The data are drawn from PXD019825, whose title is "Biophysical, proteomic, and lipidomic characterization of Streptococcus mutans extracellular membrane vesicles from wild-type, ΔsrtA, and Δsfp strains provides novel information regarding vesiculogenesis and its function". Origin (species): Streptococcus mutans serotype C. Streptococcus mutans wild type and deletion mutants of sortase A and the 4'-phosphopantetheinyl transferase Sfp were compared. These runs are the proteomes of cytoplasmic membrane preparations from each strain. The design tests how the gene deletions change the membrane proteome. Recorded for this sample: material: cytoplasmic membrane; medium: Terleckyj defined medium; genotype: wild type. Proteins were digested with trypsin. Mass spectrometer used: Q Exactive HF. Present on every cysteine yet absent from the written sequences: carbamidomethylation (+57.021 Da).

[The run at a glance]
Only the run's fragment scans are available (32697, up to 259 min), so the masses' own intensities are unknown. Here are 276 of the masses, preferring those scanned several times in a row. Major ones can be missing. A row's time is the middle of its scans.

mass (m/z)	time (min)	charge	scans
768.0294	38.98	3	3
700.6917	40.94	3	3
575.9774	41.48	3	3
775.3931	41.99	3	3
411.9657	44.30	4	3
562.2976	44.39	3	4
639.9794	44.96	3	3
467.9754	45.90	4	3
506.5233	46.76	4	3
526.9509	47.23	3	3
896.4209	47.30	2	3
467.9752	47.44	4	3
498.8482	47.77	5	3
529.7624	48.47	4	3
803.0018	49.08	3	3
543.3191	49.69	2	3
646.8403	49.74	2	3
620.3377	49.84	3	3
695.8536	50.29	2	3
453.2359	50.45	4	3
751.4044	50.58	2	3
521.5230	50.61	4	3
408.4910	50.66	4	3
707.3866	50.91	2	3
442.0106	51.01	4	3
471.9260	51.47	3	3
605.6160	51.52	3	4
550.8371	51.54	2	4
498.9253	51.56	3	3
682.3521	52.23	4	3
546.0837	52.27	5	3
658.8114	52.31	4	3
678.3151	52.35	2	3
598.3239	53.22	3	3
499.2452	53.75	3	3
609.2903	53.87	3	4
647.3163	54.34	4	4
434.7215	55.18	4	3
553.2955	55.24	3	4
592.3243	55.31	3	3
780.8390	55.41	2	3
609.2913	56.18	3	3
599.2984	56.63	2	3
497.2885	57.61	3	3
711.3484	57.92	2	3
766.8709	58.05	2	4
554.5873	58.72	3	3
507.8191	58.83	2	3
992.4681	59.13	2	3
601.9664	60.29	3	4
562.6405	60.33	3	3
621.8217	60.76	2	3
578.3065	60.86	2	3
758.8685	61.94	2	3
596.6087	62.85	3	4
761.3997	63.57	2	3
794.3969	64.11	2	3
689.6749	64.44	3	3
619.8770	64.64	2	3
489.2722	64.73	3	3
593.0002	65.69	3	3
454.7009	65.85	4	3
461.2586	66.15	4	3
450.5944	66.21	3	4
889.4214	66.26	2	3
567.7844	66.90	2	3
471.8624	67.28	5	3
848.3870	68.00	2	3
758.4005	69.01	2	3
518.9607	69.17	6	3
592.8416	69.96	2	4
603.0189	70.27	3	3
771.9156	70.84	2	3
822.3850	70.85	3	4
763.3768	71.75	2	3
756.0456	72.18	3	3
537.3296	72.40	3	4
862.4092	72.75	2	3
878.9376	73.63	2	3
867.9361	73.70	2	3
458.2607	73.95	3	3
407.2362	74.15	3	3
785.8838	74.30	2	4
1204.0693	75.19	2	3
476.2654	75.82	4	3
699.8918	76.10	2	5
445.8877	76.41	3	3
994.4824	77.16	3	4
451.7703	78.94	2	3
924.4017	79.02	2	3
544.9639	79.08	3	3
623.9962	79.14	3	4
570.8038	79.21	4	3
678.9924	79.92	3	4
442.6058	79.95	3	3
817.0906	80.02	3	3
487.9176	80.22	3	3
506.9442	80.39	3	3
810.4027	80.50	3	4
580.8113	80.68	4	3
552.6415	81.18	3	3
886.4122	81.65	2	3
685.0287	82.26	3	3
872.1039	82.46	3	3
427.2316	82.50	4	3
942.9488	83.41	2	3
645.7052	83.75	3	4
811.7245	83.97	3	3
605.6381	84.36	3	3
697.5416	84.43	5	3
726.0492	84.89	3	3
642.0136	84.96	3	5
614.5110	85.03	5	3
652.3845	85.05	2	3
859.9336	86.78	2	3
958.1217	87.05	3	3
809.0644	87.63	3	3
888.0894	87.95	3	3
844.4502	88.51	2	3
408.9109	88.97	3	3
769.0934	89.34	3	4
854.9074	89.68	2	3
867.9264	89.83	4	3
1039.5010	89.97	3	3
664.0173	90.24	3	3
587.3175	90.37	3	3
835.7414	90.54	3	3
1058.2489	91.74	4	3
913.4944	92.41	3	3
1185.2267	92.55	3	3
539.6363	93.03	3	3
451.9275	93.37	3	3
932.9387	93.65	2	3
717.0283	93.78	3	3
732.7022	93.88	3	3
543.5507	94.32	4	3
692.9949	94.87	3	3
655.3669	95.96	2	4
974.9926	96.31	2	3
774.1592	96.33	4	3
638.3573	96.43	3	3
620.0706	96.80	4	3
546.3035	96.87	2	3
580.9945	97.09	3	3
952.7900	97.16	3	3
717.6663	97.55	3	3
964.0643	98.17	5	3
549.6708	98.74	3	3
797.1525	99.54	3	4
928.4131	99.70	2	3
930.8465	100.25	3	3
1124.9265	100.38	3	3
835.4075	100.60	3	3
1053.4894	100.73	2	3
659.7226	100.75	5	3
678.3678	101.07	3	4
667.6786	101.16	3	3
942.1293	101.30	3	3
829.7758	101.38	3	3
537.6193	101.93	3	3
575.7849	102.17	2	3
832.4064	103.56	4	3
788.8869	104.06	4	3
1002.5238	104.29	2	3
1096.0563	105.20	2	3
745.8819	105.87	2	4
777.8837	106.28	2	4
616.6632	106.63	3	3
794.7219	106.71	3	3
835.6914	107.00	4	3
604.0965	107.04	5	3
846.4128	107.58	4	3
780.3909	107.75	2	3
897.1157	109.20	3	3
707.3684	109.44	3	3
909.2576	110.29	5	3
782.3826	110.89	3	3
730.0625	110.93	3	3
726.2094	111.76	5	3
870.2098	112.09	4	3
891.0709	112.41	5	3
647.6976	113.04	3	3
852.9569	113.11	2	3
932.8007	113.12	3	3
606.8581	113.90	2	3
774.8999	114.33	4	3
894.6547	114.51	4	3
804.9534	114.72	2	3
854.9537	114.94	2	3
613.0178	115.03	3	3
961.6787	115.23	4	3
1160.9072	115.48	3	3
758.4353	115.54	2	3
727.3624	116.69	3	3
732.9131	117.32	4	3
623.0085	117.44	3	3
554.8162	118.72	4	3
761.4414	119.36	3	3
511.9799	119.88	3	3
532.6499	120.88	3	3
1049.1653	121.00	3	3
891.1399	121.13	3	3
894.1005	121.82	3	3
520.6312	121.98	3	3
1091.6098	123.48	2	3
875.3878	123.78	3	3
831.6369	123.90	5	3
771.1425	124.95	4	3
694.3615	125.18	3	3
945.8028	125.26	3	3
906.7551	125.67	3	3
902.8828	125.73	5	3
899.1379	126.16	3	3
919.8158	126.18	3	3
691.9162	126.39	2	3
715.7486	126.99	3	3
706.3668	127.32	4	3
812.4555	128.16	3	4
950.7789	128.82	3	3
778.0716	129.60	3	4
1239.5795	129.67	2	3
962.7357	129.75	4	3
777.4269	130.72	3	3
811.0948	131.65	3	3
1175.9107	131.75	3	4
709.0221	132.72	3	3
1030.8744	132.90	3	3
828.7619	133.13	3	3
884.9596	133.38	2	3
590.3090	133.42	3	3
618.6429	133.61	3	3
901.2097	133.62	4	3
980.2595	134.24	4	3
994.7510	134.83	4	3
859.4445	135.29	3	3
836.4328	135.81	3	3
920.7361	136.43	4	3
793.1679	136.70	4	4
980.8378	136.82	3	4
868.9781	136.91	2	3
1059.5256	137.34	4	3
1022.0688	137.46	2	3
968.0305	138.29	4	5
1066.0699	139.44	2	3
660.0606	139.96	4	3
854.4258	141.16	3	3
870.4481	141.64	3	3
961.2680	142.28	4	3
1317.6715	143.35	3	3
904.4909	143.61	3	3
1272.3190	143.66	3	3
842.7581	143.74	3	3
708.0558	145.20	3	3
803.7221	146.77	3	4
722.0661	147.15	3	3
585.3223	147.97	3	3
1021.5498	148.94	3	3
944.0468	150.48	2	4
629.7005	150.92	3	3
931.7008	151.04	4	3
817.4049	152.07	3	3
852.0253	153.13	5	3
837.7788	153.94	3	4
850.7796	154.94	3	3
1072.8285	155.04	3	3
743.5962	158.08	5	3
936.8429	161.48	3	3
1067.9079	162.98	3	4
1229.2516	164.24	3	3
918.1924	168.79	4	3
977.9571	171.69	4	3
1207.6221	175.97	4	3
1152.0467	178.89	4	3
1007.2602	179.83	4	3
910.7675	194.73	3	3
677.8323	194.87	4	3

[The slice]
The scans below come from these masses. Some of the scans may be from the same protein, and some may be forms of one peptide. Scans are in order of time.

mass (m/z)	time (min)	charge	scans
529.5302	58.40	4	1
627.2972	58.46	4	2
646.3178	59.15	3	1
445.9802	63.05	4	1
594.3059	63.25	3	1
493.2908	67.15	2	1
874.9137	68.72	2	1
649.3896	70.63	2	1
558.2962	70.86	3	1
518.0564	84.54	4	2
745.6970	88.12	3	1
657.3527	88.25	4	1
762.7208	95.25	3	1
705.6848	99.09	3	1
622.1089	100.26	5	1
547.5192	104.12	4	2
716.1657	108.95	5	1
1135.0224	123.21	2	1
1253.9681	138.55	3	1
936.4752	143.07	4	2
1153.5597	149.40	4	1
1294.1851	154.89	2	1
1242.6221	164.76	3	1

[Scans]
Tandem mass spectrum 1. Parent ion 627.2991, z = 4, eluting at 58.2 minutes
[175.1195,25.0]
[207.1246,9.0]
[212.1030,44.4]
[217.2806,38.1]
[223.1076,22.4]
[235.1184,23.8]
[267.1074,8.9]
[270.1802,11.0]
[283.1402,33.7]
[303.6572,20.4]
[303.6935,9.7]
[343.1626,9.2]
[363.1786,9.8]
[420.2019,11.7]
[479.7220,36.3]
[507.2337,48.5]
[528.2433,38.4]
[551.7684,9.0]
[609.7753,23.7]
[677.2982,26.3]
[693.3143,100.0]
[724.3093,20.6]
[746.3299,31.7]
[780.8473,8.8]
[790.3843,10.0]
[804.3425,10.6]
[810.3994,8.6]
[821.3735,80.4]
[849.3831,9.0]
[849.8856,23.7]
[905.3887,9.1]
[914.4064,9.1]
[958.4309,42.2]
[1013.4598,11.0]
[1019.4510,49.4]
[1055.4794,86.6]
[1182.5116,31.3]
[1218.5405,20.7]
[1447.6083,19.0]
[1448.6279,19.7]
Peptide call: VGIPNAQEHINDYPHQWSGGMR, probability 99%
From: Oligopeptide ABC transporter, ATP-binding protein OppD (oppD, Q8DW22)
Peak annotations: 175.1195 y1 | 207.1246 PH-CO internal | 212.1030 PN internal | 235.1184 PH internal | 267.1074 EH internal | 270.1802 b3 | 283.1402 PNA internal | 343.1626 IND internal | 363.1786 y3 | 420.2019 y4 | 479.7220 y8 2+ | 507.2337 y5 | 528.2433 y9 2+ | 609.7753 y10 2+ | 677.2982 PNAQEH internal | 693.3143 y6 | 724.3093 y12 2+ | 746.3299 y19 3+ | 780.8473 y13 2+ | 804.3425 y7-NH3 | 821.3735 y7 | 849.3831 y14 2+ | 905.3887 y15-NH3 2+ | 958.4309 y8 | 1013.4598 y17 2+ | 1055.4794 y9 | 1218.5405 y10 | 1447.6083 y12

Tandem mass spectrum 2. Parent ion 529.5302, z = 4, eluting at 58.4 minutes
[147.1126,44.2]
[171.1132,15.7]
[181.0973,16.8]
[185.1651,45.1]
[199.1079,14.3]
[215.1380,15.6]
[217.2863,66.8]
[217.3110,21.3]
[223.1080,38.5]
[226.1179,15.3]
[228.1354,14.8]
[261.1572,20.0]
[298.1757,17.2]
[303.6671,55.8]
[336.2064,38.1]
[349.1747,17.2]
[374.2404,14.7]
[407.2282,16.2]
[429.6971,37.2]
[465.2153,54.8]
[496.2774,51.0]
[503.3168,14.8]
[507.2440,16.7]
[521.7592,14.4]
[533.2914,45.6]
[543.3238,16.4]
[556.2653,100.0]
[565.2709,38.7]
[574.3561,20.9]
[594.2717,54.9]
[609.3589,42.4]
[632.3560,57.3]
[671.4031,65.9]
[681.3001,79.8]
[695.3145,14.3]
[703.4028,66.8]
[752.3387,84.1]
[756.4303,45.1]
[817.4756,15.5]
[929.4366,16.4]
Peptide call: TANRHDYALSPFAPTVLNK, probability 99%
From: Phosphopentomutase (deoB, Q8DTU0)
Peak annotations: 147.1126 y1 | 261.1572 y2 | 298.1757 LSP internal | 336.2064 y6 2+ | 374.2404 y3 | 429.6971 b7 2+ | 465.2153 b8 2+ | 521.7592 b9 2+ | 556.2653 b10-H2O 2+ | 565.2709 b10 2+ | 574.3561 y5 | 671.4031 y6 | 695.3145 b6 | 929.4366 b8

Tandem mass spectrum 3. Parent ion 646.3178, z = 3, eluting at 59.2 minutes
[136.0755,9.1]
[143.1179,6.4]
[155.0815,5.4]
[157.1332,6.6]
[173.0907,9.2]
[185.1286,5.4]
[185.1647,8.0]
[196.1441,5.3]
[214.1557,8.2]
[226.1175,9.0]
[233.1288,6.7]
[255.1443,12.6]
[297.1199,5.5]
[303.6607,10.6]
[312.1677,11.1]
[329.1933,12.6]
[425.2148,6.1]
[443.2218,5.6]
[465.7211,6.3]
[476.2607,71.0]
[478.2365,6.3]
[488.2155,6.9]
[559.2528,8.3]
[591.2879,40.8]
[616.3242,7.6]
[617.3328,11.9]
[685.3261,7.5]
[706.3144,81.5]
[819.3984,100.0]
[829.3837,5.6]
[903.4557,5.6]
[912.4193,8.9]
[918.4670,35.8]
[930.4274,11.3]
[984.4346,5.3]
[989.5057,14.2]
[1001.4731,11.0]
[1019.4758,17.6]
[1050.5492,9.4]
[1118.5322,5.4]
Peptide call: EANKPYSGTAVIDDFGPR, probability 90%
From: Phosphopentomutase (deoB, Q8DTU0)
Peak annotations: 136.0755 Y immonium | 155.0815 GP internal | 173.0907 a2 | 255.1443 y2-NH3 | 297.1199 b3-H2O | 312.1677 y3-NH3 | 329.1933 y3 | 425.2148 b4-H2O | 443.2218 b4 | 465.7211 b9-H2O 2+ | 476.2607 y4 | 591.2879 y5 | 616.3242 b12 2+ | 685.3261 b6-H2O | 706.3144 y6 | 819.3984 y7 | 829.3837 b8-H2O | 918.4670 y8 | 930.4274 b9-H2O | 989.5057 y9 | 1001.4731 b10-H2O | 1019.4758 b10 | 1118.5322 b11

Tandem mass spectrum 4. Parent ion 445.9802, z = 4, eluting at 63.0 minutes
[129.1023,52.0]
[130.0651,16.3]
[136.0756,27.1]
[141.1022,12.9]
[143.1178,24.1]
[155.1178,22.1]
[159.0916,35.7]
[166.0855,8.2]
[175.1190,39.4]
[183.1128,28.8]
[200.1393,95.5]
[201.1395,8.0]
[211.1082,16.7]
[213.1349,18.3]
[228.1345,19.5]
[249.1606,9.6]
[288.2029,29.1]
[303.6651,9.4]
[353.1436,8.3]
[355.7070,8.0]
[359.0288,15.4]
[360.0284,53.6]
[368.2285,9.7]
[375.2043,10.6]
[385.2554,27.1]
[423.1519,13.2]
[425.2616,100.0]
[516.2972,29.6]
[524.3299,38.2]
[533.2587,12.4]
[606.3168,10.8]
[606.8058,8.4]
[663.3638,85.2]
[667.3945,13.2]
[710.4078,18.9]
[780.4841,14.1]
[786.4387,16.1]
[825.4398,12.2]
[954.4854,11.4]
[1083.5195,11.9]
Peptide call: NLNDLKEEDWVHIR, probability 99%
From: Oligopeptide ABC transporter, ATP-binding protein OppD (oppD, Q8DW22)
Peak annotations: 159.0916 W immonium | 175.1190 y1 | 200.1393 a2 | 211.1082 b2-NH3 | 213.1349 y3 2+ | 228.1345 b2 | 288.2029 y2 | 355.7070 y5 2+ | 425.2616 y3 | 524.3299 y4 | 533.2587 y8-H2O 2+ | 606.3168 y9 2+ | 710.4078 y5 | 825.4398 y6 | 954.4854 y7 | 1083.5195 y8
Probably co-isolated: NLFMPIR, charge 2, m/z 445.75; its peaks: 375.2043 b3 | 385.2554 y3 | 516.2972 y4 | 663.3638 y5

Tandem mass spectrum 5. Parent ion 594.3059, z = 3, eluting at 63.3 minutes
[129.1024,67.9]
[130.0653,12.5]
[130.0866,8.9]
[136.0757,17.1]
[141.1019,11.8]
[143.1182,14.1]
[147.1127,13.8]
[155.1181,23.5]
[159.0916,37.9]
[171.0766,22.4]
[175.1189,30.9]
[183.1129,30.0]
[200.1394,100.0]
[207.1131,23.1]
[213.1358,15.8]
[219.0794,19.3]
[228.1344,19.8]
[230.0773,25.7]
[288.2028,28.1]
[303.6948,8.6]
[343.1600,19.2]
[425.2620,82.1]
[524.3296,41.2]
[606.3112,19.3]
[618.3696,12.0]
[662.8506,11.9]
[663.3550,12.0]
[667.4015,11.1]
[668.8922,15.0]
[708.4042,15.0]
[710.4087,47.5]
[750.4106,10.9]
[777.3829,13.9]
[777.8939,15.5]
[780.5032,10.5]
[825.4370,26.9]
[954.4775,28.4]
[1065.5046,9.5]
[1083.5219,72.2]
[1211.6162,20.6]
The same neutral mass as scan 4, in a different charge state and at about the same time. The peaks in common include that scan's y3, y3 2+, y4, y5, y6, y7, y8 and y9 2+.
Peptide call: NLNDLKEEDWVHIR, probability 99%
From: Oligopeptide ABC transporter, ATP-binding protein OppD (oppD, Q8DW22)
Peak annotations: 159.0916 W immonium | 175.1189 y1 | 200.1394 a2 | 213.1358 y3 2+ | 228.1344 b2 | 230.0773 ND internal | 288.2028 y2 | 343.1600 LND internal | 425.2620 y3 | 524.3296 y4 | 606.3112 y9 2+ | 662.8506 y10 2+ | 663.3550 y10 2+ iso1 | 710.4087 y5 | 777.3829 y12 2+ | 825.4370 y6 | 954.4775 y7 | 1065.5046 y8-H2O | 1083.5219 y8 | 1211.6162 y9

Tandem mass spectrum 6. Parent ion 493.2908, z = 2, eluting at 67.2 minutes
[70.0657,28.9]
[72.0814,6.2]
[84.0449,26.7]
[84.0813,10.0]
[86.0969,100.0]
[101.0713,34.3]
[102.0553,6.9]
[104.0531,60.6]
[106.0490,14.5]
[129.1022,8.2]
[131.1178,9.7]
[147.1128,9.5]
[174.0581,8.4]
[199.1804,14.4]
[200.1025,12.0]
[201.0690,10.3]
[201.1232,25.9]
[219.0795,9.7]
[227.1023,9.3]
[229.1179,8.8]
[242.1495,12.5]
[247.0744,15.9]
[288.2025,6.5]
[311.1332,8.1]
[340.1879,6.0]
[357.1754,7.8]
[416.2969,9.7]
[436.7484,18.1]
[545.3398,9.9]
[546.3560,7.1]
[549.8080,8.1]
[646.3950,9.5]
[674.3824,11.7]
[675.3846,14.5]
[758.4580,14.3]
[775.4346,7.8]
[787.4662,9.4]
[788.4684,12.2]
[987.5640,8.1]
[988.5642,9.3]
Peptide call: LPEIIAAMK, probability 99%
From: Phosphopentomutase (deoB, Q8DTU0)
Peak annotations: 70.0657 P immonium | 84.0449 E-H2O immonium | 84.0813 K-NH3 immonium | 86.0969 L/I immonium | 102.0553 E immonium | 104.0531 M immonium | 129.1022 y1-H2O | 147.1128 y1 | 340.1879 b3 | 436.7484 y8 2+ | 646.3950 y6 | 775.4346 y7
Probably co-isolated: MDLQAQLEELRK, charge 3, m/z 491.93; its peaks: 247.0744 b2 | 416.2969 y3 | 545.3398 y4 | 674.3824 y5 | 787.4662 y6

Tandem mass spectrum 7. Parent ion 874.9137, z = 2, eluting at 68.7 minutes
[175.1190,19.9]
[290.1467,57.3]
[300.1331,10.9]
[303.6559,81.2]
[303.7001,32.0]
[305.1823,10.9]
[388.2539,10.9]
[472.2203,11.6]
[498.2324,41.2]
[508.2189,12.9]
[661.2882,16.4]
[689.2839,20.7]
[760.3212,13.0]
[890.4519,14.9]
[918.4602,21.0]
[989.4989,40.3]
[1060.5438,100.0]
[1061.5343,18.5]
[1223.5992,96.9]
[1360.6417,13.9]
Peptide call: VSDSHYAATWLLDDR, probability 99%
From: Oligopeptide ABC transporter, ATP-binding protein OppD (oppD, Q8DW22)
Peak annotations: 175.1190 y1 | 290.1467 y2 | 508.2189 b5-H2O | 661.2882 a6 | 689.2839 b6 | 760.3212 b7 | 918.4602 y7 | 989.4989 y8 | 1060.5438 y9 | 1223.5992 y10 | 1360.6417 y11

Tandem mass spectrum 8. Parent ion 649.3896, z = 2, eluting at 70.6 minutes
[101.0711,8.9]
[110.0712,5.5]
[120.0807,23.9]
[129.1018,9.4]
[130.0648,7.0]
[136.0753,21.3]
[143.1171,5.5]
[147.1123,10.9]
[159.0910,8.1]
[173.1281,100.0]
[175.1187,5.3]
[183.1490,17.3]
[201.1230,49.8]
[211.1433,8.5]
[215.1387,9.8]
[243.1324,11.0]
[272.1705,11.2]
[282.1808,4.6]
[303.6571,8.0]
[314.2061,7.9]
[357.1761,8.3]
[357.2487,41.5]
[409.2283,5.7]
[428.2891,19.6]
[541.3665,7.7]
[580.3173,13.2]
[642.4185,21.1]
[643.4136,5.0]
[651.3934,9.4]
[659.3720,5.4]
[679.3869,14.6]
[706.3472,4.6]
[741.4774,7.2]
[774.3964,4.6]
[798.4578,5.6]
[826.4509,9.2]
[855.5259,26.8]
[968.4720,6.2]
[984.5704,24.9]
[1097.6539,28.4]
Peptide call: TVLENVTLAPIK, probability 99%
From: Amino acid ABC transporter, ATP-binding protein (glnQ, Q8DT63)
Peak annotations: 129.1018 y1-H2O | 147.1123 y1 | 173.1281 a2 | 183.1490 PI-CO internal | 201.1230 b2 | 211.1433 PI internal | 215.1387 TL internal | 243.1324 LE internal | 282.1808 LAP internal | 314.2061 b3 | 357.1761 LEN internal | 357.2487 y3 | 428.2891 y4 | 541.3665 y5 | 642.4185 y6 | 741.4774 y7 | 855.5259 y8 | 984.5704 y9 | 1097.6539 y10

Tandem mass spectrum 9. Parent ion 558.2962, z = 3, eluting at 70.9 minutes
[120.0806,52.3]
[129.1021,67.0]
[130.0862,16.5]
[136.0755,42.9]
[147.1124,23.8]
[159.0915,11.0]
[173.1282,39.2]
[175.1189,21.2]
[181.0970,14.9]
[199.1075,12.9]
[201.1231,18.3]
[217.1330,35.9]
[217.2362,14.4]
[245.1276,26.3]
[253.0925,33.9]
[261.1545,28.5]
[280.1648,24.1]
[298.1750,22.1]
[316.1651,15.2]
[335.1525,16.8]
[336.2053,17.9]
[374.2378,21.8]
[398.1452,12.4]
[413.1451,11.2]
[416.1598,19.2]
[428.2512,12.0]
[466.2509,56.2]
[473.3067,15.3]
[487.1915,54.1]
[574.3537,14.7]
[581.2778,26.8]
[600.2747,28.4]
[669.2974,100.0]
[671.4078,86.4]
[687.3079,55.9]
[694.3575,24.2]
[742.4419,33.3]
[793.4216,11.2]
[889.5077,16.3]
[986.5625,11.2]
Against scan 2, this peptide measures about 442.22 Da lighter. Shared peaks include scan 2's y1, y2, y3, y5, y6 and y6 2+. Moved by the same mass: scan 2's b6 to 253.0925 (b2 here).
Peptide call: HDYALSPFAPTVLNK, probability 99%
From: Phosphopentomutase (deoB, Q8DTU0)
Peak annotations: 120.0806 F immonium | 129.1021 y1-H2O | 130.0862 y1-NH3 | 136.0755 Y immonium | 147.1124 y1 | 173.1282 LS-CO internal | 181.0970 PT-H2O internal | 199.1075 PT internal | 201.1231 LS internal | 217.1330 PF-CO internal | 245.1276 PF internal | 253.0925 b2 | 261.1545 y2 | 280.1648 LSP-H2O internal | 298.1750 LSP internal | 316.1651 PFA internal | 335.1525 b6-H2O 2+ | 336.2053 y6 2+ | 374.2378 y3 | 398.1452 b3-H2O | 428.2512 TVLN internal | 473.3067 y4 | 487.1915 b4 | 574.3537 y5 | 600.2747 b5 | 669.2974 b6-H2O | 671.4078 y6 | 687.3079 b6 | 742.4419 y7 | 889.5077 y8 | 986.5625 y9

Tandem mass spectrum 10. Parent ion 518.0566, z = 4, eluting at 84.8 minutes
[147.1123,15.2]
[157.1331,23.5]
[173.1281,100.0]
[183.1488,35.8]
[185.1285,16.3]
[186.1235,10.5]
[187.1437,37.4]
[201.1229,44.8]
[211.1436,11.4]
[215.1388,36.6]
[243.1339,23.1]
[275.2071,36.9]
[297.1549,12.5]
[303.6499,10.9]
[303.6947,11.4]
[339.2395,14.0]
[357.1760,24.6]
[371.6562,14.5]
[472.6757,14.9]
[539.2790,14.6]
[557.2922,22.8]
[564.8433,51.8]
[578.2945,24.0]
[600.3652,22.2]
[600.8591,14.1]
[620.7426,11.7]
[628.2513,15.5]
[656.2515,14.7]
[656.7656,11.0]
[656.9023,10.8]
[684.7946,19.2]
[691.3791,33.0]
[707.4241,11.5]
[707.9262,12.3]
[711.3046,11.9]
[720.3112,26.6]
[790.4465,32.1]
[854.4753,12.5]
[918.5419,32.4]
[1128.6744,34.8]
Relative to scan 8, the neutral mass is about 771.43 Da heavier. The peaks in common include scan 8's b2 and y1. Moved by the same mass: that scan's y3 to 1128.6744 (y10 here).
Peptide call: TVLENVTLAPIKVLGMDKK, probability 99%
From: Amino acid ABC transporter, ATP-binding protein (glnQ, Q8DT63)
Peak annotations: 147.1123 y1 | 157.1331 LA-CO internal | 173.1281 a2 | 183.1488 PI-CO internal | 185.1285 LA internal | 187.1437 TL-CO internal | 201.1229 b2 | 211.1436 PI internal | 215.1388 TL internal | 243.1339 LE internal | 275.2071 y2 | 339.2395 PIK internal | 357.1760 LEN internal | 539.2790 b5-H2O | 557.2922 b5 | 564.8433 y10 2+ | 578.2945 y5 | 600.3652 y11 2+ | 656.9023 y12 2+ | 691.3791 y6 | 707.4241 y13 2+ | 707.9262 y13 2+ iso1 | 790.4465 y7 | 918.5419 y8 | 1128.6744 y10

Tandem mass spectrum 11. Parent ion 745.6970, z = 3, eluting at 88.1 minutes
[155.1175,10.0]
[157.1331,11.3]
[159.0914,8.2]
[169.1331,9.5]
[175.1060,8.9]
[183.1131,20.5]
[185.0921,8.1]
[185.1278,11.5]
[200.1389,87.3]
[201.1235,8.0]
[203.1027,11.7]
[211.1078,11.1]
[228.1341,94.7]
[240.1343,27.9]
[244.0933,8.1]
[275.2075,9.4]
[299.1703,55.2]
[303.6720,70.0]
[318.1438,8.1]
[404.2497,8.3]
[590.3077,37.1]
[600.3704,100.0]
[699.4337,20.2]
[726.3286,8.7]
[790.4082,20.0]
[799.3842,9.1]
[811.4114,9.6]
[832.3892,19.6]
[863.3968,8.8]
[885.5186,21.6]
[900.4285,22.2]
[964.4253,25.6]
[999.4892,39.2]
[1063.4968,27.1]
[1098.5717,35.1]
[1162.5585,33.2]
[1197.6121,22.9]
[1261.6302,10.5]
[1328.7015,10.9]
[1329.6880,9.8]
Peptide call: NLALEGMNMVVVTHEM(ox)GFAR, probability 90%
From: Amino acid ABC transporter, ATP-binding protein (glnQ, Q8DT63)
Peak annotations: 200.1389 a2 | 211.1078 b2-NH3 | 228.1341 b2 | 299.1703 b3 | 726.3286 y6 | 799.3842 y7-CH4SO | 900.4285 y8-CH4SO | 964.4253 y8 | 1063.4968 y9 | 1098.5717 y10-CH4SO | 1162.5585 y10 | 1261.6302 y11

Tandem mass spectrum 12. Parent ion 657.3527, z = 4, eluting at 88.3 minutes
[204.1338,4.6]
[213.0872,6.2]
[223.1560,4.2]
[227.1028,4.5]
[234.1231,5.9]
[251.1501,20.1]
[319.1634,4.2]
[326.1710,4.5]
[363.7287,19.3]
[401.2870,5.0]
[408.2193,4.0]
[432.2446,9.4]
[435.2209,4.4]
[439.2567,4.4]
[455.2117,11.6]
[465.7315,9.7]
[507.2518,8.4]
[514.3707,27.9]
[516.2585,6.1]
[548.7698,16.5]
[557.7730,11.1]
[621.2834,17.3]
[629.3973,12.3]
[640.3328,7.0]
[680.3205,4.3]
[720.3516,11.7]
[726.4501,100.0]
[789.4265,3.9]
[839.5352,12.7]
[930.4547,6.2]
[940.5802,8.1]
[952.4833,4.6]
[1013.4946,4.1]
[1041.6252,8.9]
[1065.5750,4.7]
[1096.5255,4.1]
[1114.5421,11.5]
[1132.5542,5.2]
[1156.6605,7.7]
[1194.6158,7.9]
Peptide call: AIRDVSFYLEKGETLAIVGESGSGK, probability 90%
From: Oligopeptide ABC transporter, ATP-binding protein OppD (oppD, Q8DW22)
Peak annotations: 204.1338 y2 | 408.2193 y9-H2O 2+ | 435.2209 y5 | 621.2834 y7 | 720.3516 y8 | 789.4265 b7 | 952.4833 b8 | 1065.5750 b9 | 1194.6158 b10
Probably co-isolated: LHLGHAWDTTLPDIIIR, charge 3, m/z 657.70; its peaks: 251.1501 b2 | 401.2870 y3 | 514.3707 y4 | 629.3973 y5 | 726.4501 y6 | 839.5352 y7 | 930.4547 b8 | 940.5802 y8 | 1041.6252 y9 | 1132.5542 b10 | 1156.6605 y10

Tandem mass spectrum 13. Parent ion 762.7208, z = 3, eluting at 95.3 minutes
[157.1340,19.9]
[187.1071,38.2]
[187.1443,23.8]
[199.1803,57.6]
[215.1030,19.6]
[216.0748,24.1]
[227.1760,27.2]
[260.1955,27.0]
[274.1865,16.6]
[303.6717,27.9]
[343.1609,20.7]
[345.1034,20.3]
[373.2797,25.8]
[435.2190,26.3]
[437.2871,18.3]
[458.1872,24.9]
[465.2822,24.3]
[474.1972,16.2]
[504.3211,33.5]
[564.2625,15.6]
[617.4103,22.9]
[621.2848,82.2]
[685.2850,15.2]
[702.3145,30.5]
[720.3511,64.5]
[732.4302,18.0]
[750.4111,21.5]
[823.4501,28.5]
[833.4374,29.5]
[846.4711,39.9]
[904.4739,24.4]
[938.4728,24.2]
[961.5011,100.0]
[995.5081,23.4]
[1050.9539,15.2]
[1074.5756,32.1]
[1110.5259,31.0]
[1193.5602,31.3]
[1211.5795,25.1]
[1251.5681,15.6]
Against scan 12, this peptide measures about 340.24 Da lighter. The peaks in common include that scan's y5, y7 and y8.
Peptide call: DVSFYLEKGETLAIVGESGSGK, probability 90%
From: Oligopeptide ABC transporter, ATP-binding protein OppD (oppD, Q8DW22)
Peak annotations: 187.1071 a2 | 215.1030 b2 | 435.2190 y5 | 564.2625 y6 | 621.2848 y7 | 720.3511 y8 | 833.4374 y9 | 904.4739 y10

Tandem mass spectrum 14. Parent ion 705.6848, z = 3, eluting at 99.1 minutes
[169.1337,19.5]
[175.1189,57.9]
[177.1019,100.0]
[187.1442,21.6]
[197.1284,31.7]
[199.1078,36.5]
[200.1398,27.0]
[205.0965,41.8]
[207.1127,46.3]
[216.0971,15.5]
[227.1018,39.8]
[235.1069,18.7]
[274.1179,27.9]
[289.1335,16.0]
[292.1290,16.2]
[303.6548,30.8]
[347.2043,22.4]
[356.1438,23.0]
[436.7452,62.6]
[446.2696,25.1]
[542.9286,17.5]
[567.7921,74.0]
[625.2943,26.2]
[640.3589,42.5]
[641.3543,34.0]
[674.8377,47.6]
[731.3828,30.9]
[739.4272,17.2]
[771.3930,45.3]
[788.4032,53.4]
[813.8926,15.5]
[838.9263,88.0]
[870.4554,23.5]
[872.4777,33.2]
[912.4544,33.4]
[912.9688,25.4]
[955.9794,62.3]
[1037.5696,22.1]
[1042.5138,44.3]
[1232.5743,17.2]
Peptide call: GFSFTNLVDFDALYGHRR, probability 99%
From: Phosphopentomutase (deoB, Q8DTU0)
Peak annotations: 175.1189 y1 | 177.1019 a2 | 205.0965 b2 | 207.1127 FS-CO internal | 216.0971 TN internal | 235.1069 FS internal | 274.1179 b3-H2O | 292.1290 b3 | 436.7452 y7 2+ | 567.7921 y9 2+ | 674.8377 y11 2+ | 731.3828 y12 2+ | 788.4032 y13 2+ | 838.9263 y14 2+ | 872.4777 y7 | 912.4544 y15 2+ | 955.9794 y16 2+ | 1232.5743 y10-NH3

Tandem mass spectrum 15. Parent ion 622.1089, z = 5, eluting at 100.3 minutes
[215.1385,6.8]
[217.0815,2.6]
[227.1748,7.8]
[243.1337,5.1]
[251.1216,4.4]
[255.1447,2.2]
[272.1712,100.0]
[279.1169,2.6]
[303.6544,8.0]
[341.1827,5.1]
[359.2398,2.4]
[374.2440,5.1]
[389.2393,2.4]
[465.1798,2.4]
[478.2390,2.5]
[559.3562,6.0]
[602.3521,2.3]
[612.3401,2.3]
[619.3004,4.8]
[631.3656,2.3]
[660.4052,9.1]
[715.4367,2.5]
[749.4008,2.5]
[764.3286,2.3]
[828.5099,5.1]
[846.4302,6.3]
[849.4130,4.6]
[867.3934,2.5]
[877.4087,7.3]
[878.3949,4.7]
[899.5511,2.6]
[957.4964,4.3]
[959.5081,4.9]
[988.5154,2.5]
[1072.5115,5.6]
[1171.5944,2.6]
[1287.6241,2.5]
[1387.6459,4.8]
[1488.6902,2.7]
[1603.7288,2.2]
Peptide call: IIFMADGEILEDTTDVDGFFKHPKDPR, probability 60%
From: Amino acid ABC transporter, ATP-binding protein (glnQ, Q8DT63), if the peptide is right
Peak annotations: 215.1385 EI-CO internal | 217.0815 DT internal | 227.1748 b2 | 243.1337 EI internal | 251.1216 FM-CO internal | 255.1447 y2-NH3 | 272.1712 y2 | 279.1169 FM internal | 341.1827 PKD internal | 374.2440 b3 | 465.1798 FMAD internal | 478.2390 HPKD internal | 612.3401 y5 | 749.4008 y6 | 849.4130 a8 | 877.4087 b8 | 1287.6241 b23-H2O 2+ | 1488.6902 y26-NH3 2+

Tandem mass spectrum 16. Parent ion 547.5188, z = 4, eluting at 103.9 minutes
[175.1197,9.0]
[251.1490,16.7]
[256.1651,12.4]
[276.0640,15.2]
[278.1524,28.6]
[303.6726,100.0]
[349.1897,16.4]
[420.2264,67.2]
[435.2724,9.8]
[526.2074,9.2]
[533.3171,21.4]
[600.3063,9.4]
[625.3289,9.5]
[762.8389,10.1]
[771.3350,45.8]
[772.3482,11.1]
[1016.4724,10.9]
Peptide call: DCLHEFDERLPEIIAAMK, probability 90%
From: Phosphopentomutase (deoB, Q8DTU0)
Peak annotations: 251.1490 LH internal | 256.1651 IAA internal | 276.0640 b2 | 278.1524 y2 | 349.1897 y3 | 420.2264 y4 | 526.2074 b4 | 600.3063 y15 3+ | 771.3350 b12 2+

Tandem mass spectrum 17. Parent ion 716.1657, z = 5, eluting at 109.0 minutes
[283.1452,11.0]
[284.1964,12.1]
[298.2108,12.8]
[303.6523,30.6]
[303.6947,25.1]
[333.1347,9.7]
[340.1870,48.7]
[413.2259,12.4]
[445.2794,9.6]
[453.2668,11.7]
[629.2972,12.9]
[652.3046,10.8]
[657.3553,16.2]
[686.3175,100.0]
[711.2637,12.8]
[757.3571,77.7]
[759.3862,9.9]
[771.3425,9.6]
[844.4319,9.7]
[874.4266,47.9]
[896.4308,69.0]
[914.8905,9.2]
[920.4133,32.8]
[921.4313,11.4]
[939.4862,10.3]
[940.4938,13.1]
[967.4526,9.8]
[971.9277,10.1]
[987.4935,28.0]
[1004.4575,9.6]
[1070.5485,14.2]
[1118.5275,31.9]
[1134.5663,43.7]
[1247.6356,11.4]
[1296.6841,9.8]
Peptide call: LPEIIAAMKVDDLLLITADHGNDPTYAGTDHTR, probability 90%
From: Phosphopentomutase (deoB, Q8DTU0)
Peak annotations: 298.2108 IIA internal | 340.1870 b3 | 413.2259 y3 | 453.2668 b4 | 629.2972 y5 | 686.3175 y6 | 757.3571 y7 | 771.3425 y14 2+ | 914.8905 y17 2+ | 920.4133 y8 | 1004.4575 y9-NH3 | 1118.5275 y10 | 1296.6841 b12

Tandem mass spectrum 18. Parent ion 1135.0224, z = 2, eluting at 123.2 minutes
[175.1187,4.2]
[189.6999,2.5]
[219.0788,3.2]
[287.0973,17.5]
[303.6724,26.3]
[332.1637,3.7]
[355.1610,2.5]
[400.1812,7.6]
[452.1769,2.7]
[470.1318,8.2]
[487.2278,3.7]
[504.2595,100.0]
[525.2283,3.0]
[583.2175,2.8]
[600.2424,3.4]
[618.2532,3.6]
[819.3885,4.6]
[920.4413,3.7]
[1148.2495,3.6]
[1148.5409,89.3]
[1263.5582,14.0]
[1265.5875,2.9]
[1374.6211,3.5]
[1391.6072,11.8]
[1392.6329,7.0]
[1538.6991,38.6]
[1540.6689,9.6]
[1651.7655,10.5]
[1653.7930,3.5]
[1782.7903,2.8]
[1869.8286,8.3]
Peptide call: GNDISMIFQDPMTSLDPTMR, probability 99%
From: Oligopeptide ABC transporter, ATP-binding protein OppD (oppD, Q8DW22)
Peak annotations: 175.1187 y1 | 219.0788 SM internal | 287.0973 b3 | 332.1637 ISM internal | 400.1812 b4 | 487.2278 y4-NH3 | 504.2595 y4 | 600.2424 b6-H2O | 618.2532 b6 | 819.3885 y7 | 920.4413 y8 | 1148.5409 y10 | 1263.5582 y11 | 1374.6211 y12-NH3 | 1391.6072 y12 | 1538.6991 y13 | 1651.7655 y14 | 1782.7903 y15 | 1869.8286 y16

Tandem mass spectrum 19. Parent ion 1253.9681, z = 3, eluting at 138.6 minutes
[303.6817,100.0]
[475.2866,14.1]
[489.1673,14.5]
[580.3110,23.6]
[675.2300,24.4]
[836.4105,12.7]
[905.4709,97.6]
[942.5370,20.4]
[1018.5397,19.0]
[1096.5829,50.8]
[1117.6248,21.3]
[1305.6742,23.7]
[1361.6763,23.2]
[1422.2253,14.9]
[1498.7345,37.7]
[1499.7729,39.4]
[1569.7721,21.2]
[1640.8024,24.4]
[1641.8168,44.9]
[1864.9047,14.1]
Peptide call: QM(ox)ETGELIIYTSADPVLQIAAHEDVIPLDELYR at M+1, probability 70%; else QM(ox)ETGELIIYTSADPVLQ(deam)IAAHEDVIPLDELYR, probability 20%
Either deamidation, or the instrument picked a heavier isotope.
From: Phosphopentomutase (deoB, Q8DTU0)
Peak annotations (best match): 489.1673 b4-NH3 | 580.3110 y4 | 675.2300 b6-NH3 | 905.4709 y7 | 1018.5397 y8 | 1117.6248 y9 | 1361.6763 y11 | 1498.7345 y12 | 1569.7721 y13 | 1640.8024 y14 | 1641.8168 y14 iso1 | 1864.9047 y16-NH3

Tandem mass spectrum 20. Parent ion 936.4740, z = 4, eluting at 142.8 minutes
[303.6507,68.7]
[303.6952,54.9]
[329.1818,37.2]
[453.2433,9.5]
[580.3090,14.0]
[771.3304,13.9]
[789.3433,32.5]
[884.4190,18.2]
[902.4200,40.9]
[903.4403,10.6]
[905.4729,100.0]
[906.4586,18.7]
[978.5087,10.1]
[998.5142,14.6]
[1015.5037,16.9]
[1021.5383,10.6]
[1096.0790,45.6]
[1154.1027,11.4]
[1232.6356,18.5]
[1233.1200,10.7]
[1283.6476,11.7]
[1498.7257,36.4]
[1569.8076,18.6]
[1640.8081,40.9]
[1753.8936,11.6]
Peptide call: QMETGELIIYTSADPVLQIAAHEDVIPLDELYR, probability 90%
From: Phosphopentomutase (deoB, Q8DTU0)
Peak annotations: 453.2433 y7 2+ | 580.3090 y4 | 771.3304 b7-H2O | 789.3433 b7 | 884.4190 b8-H2O | 902.4200 b8 | 905.4729 y7 | 1015.5037 b9 | 1096.0790 y19 2+ | 1232.6356 y10 | 1498.7257 y12 | 1569.8076 y13 | 1640.8081 y14 | 1753.8936 y15

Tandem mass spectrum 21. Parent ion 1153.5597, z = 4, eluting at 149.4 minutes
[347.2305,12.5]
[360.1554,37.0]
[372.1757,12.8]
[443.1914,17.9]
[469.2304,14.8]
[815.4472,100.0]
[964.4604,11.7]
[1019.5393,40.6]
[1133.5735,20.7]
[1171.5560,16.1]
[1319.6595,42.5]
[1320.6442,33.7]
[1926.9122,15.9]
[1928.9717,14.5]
Peptide call: LEEVSLGKDTMTGHWEIMGLNITEPFDTFWNGFPEEIISK, probability 60%
From: Phosphopentomutase (deoB, Q8DTU0), if the peptide is right
Peak annotations: 347.2305 y3 | 360.1554 PFD internal | 372.1757 b3 | 469.2304 PEEI internal | 815.4472 y7 | 1019.5393 y9 | 1133.5735 y10 | 1171.5560 b21 2+ | 1319.6595 y11 | 1926.9122 b17

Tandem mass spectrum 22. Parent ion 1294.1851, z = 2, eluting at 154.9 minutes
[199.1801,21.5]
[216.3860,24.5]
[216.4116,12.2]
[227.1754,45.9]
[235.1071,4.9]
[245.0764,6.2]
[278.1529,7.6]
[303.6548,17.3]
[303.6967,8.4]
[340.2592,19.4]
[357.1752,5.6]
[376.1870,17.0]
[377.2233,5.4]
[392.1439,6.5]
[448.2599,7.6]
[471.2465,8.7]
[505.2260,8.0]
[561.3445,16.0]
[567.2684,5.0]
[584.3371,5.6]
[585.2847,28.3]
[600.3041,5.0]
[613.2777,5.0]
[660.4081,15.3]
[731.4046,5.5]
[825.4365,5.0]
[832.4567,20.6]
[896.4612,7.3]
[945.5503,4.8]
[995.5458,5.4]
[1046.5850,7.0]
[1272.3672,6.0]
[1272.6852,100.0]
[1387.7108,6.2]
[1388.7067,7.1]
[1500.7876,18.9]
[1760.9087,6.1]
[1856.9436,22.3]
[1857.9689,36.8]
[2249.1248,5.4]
Peptide call: LLLFDEPTSALDPETIGDVLAVMK, probability 99%
From: Amino acid ABC transporter, ATP-binding protein (glnQ, Q8DT63)
Peak annotations: 199.1801 a2 | 227.1754 b2 | 245.0764 DE internal | 278.1529 y2 | 340.2592 b3 | 357.1752 PTSA internal | 376.1870 LFD internal | 377.2233 y3 | 392.1439 FDE internal | 448.2599 y4 | 505.2260 LFDE internal | 561.3445 y5 | 584.3371 b5-H2O | 585.2847 PTSALD internal | 613.2777 PETIGD internal | 660.4081 y6 | 731.4046 b6 | 832.4567 y8 | 945.5503 y9 | 1046.5850 y10 | 1272.6852 y12 | 1387.7108 y13 | 1388.7067 y13 iso1 | 1500.7876 y14 | 1856.9436 y18

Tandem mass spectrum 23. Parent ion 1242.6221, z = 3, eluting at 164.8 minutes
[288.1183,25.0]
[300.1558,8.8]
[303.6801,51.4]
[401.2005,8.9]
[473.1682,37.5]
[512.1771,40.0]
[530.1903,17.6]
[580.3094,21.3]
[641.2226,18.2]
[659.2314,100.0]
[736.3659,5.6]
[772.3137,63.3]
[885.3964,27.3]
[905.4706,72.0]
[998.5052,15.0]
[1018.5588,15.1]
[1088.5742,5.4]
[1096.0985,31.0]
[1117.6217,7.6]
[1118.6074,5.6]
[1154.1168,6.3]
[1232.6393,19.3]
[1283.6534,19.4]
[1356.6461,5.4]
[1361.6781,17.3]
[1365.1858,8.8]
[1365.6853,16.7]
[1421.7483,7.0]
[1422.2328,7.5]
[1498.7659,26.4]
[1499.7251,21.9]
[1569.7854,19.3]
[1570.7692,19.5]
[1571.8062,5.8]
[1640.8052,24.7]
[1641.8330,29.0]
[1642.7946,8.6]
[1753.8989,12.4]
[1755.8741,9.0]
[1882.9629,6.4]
Relative to scan 20, the neutral mass is about 17.02 Da lighter. The peaks in common include that scan's y4, y7, y10, y13, y14, y15 and y19 2+. Shifted by that mass: that scan's b7 to 772.3137, b8 to 885.3964.
Peptide call: (pyro)-QMETGELIIYTSADPVLQIAAHEDVIPLDELYR, probability 99%
From: Phosphopentomutase (deoB, Q8DTU0)
Peak annotations: 288.1183 ETG internal | 300.1558 GEL internal | 401.2005 TGEL internal | 473.1682 b4 | 512.1771 b5-H2O | 530.1903 b5 | 580.3094 y4 | 641.2226 b6-H2O | 659.2314 b6 | 772.3137 b7 | 885.3964 b8 | 905.4706 y7 | 998.5052 b9 | 1018.5588 y8 | 1096.0985 y19 2+ | 1117.6217 y9 | 1232.6393 y10 | 1361.6781 y11 | 1498.7659 y12 | 1569.7854 y13 | 1640.8052 y14 | 1753.8989 y15

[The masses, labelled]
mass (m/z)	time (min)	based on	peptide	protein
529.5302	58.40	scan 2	TANRHDYALSPFAPTVLNK	deoB
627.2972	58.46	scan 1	VGIPNAQEHINDYPHQWSGGMR	oppD
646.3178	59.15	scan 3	EANKPYSGTAVIDDFGPR	deoB
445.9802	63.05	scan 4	NLNDLKEEDWVHIR	oppD
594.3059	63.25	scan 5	NLNDLKEEDWVHIR	oppD
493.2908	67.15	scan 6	LPEIIAAMK	deoB
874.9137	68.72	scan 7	VSDSHYAATWLLDDR	oppD
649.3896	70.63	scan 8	TVLENVTLAPIK	glnQ
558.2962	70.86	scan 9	HDYALSPFAPTVLNK	deoB
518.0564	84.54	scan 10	TVLENVTLAPIKVLGMDKK	glnQ
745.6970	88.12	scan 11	NLALEGMNMVVVTHEM(ox)GFAR	glnQ
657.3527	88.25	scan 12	AIRDVSFYLEKGETLAIVGESGSGK	oppD
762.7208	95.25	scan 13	DVSFYLEKGETLAIVGESGSGK	oppD
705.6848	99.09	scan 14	GFSFTNLVDFDALYGHRR	deoB
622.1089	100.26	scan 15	IIFMADGEILEDTTDVDGFFKHPKDPR (uncertain)	glnQ, if the peptide is right
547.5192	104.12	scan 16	DCLHEFDERLPEIIAAMK	deoB
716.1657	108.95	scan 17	LPEIIAAMKVDDLLLITADHGNDPTYAGTDHTR	deoB
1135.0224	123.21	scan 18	GNDISMIFQDPMTSLDPTMR	oppD
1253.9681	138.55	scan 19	QM(ox)ETGELIIYTSADPVLQIAAHEDVIPLDELYR at M+1 (uncertain)	deoB
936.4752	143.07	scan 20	QMETGELIIYTSADPVLQIAAHEDVIPLDELYR	deoB
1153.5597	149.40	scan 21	LEEVSLGKDTMTGHWEIMGLNITEPFDTFWNGFPEEIISK (uncertain)	deoB, if the peptide is right
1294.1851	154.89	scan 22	LLLFDEPTSALDPETIGDVLAVMK	glnQ
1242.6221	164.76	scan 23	(pyro)-QMETGELIIYTSADPVLQIAAHEDVIPLDELYR	deoB

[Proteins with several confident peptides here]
- Scans 1, 4, 5, 7, 12, 13 and 18: 6 peptides of Oligopeptide ABC transporter, ATP-binding protein OppD (oppD, Q8DW22). These scans cover residues 25-49, 76-109, 140-161 and 309-323 of its 350 residues.
- Scans 2, 3, 6, 9, 14, 16, 17, 19, 20 and 23: 8 peptides of Phosphopentomutase (deoB, Q8DTU0). These scans cover residues 134-184, 218-236, 288-305 and 312-353 of its 403 residues. Scan 21 may belong here too.
- Scans 8, 10, 11 and 22: 4 peptides of Amino acid ABC transporter, ATP-binding protein (glnQ, Q8DT63). These scans cover residues 96-114 and 160-203 of its 260 residues. Scan 15 may belong here too.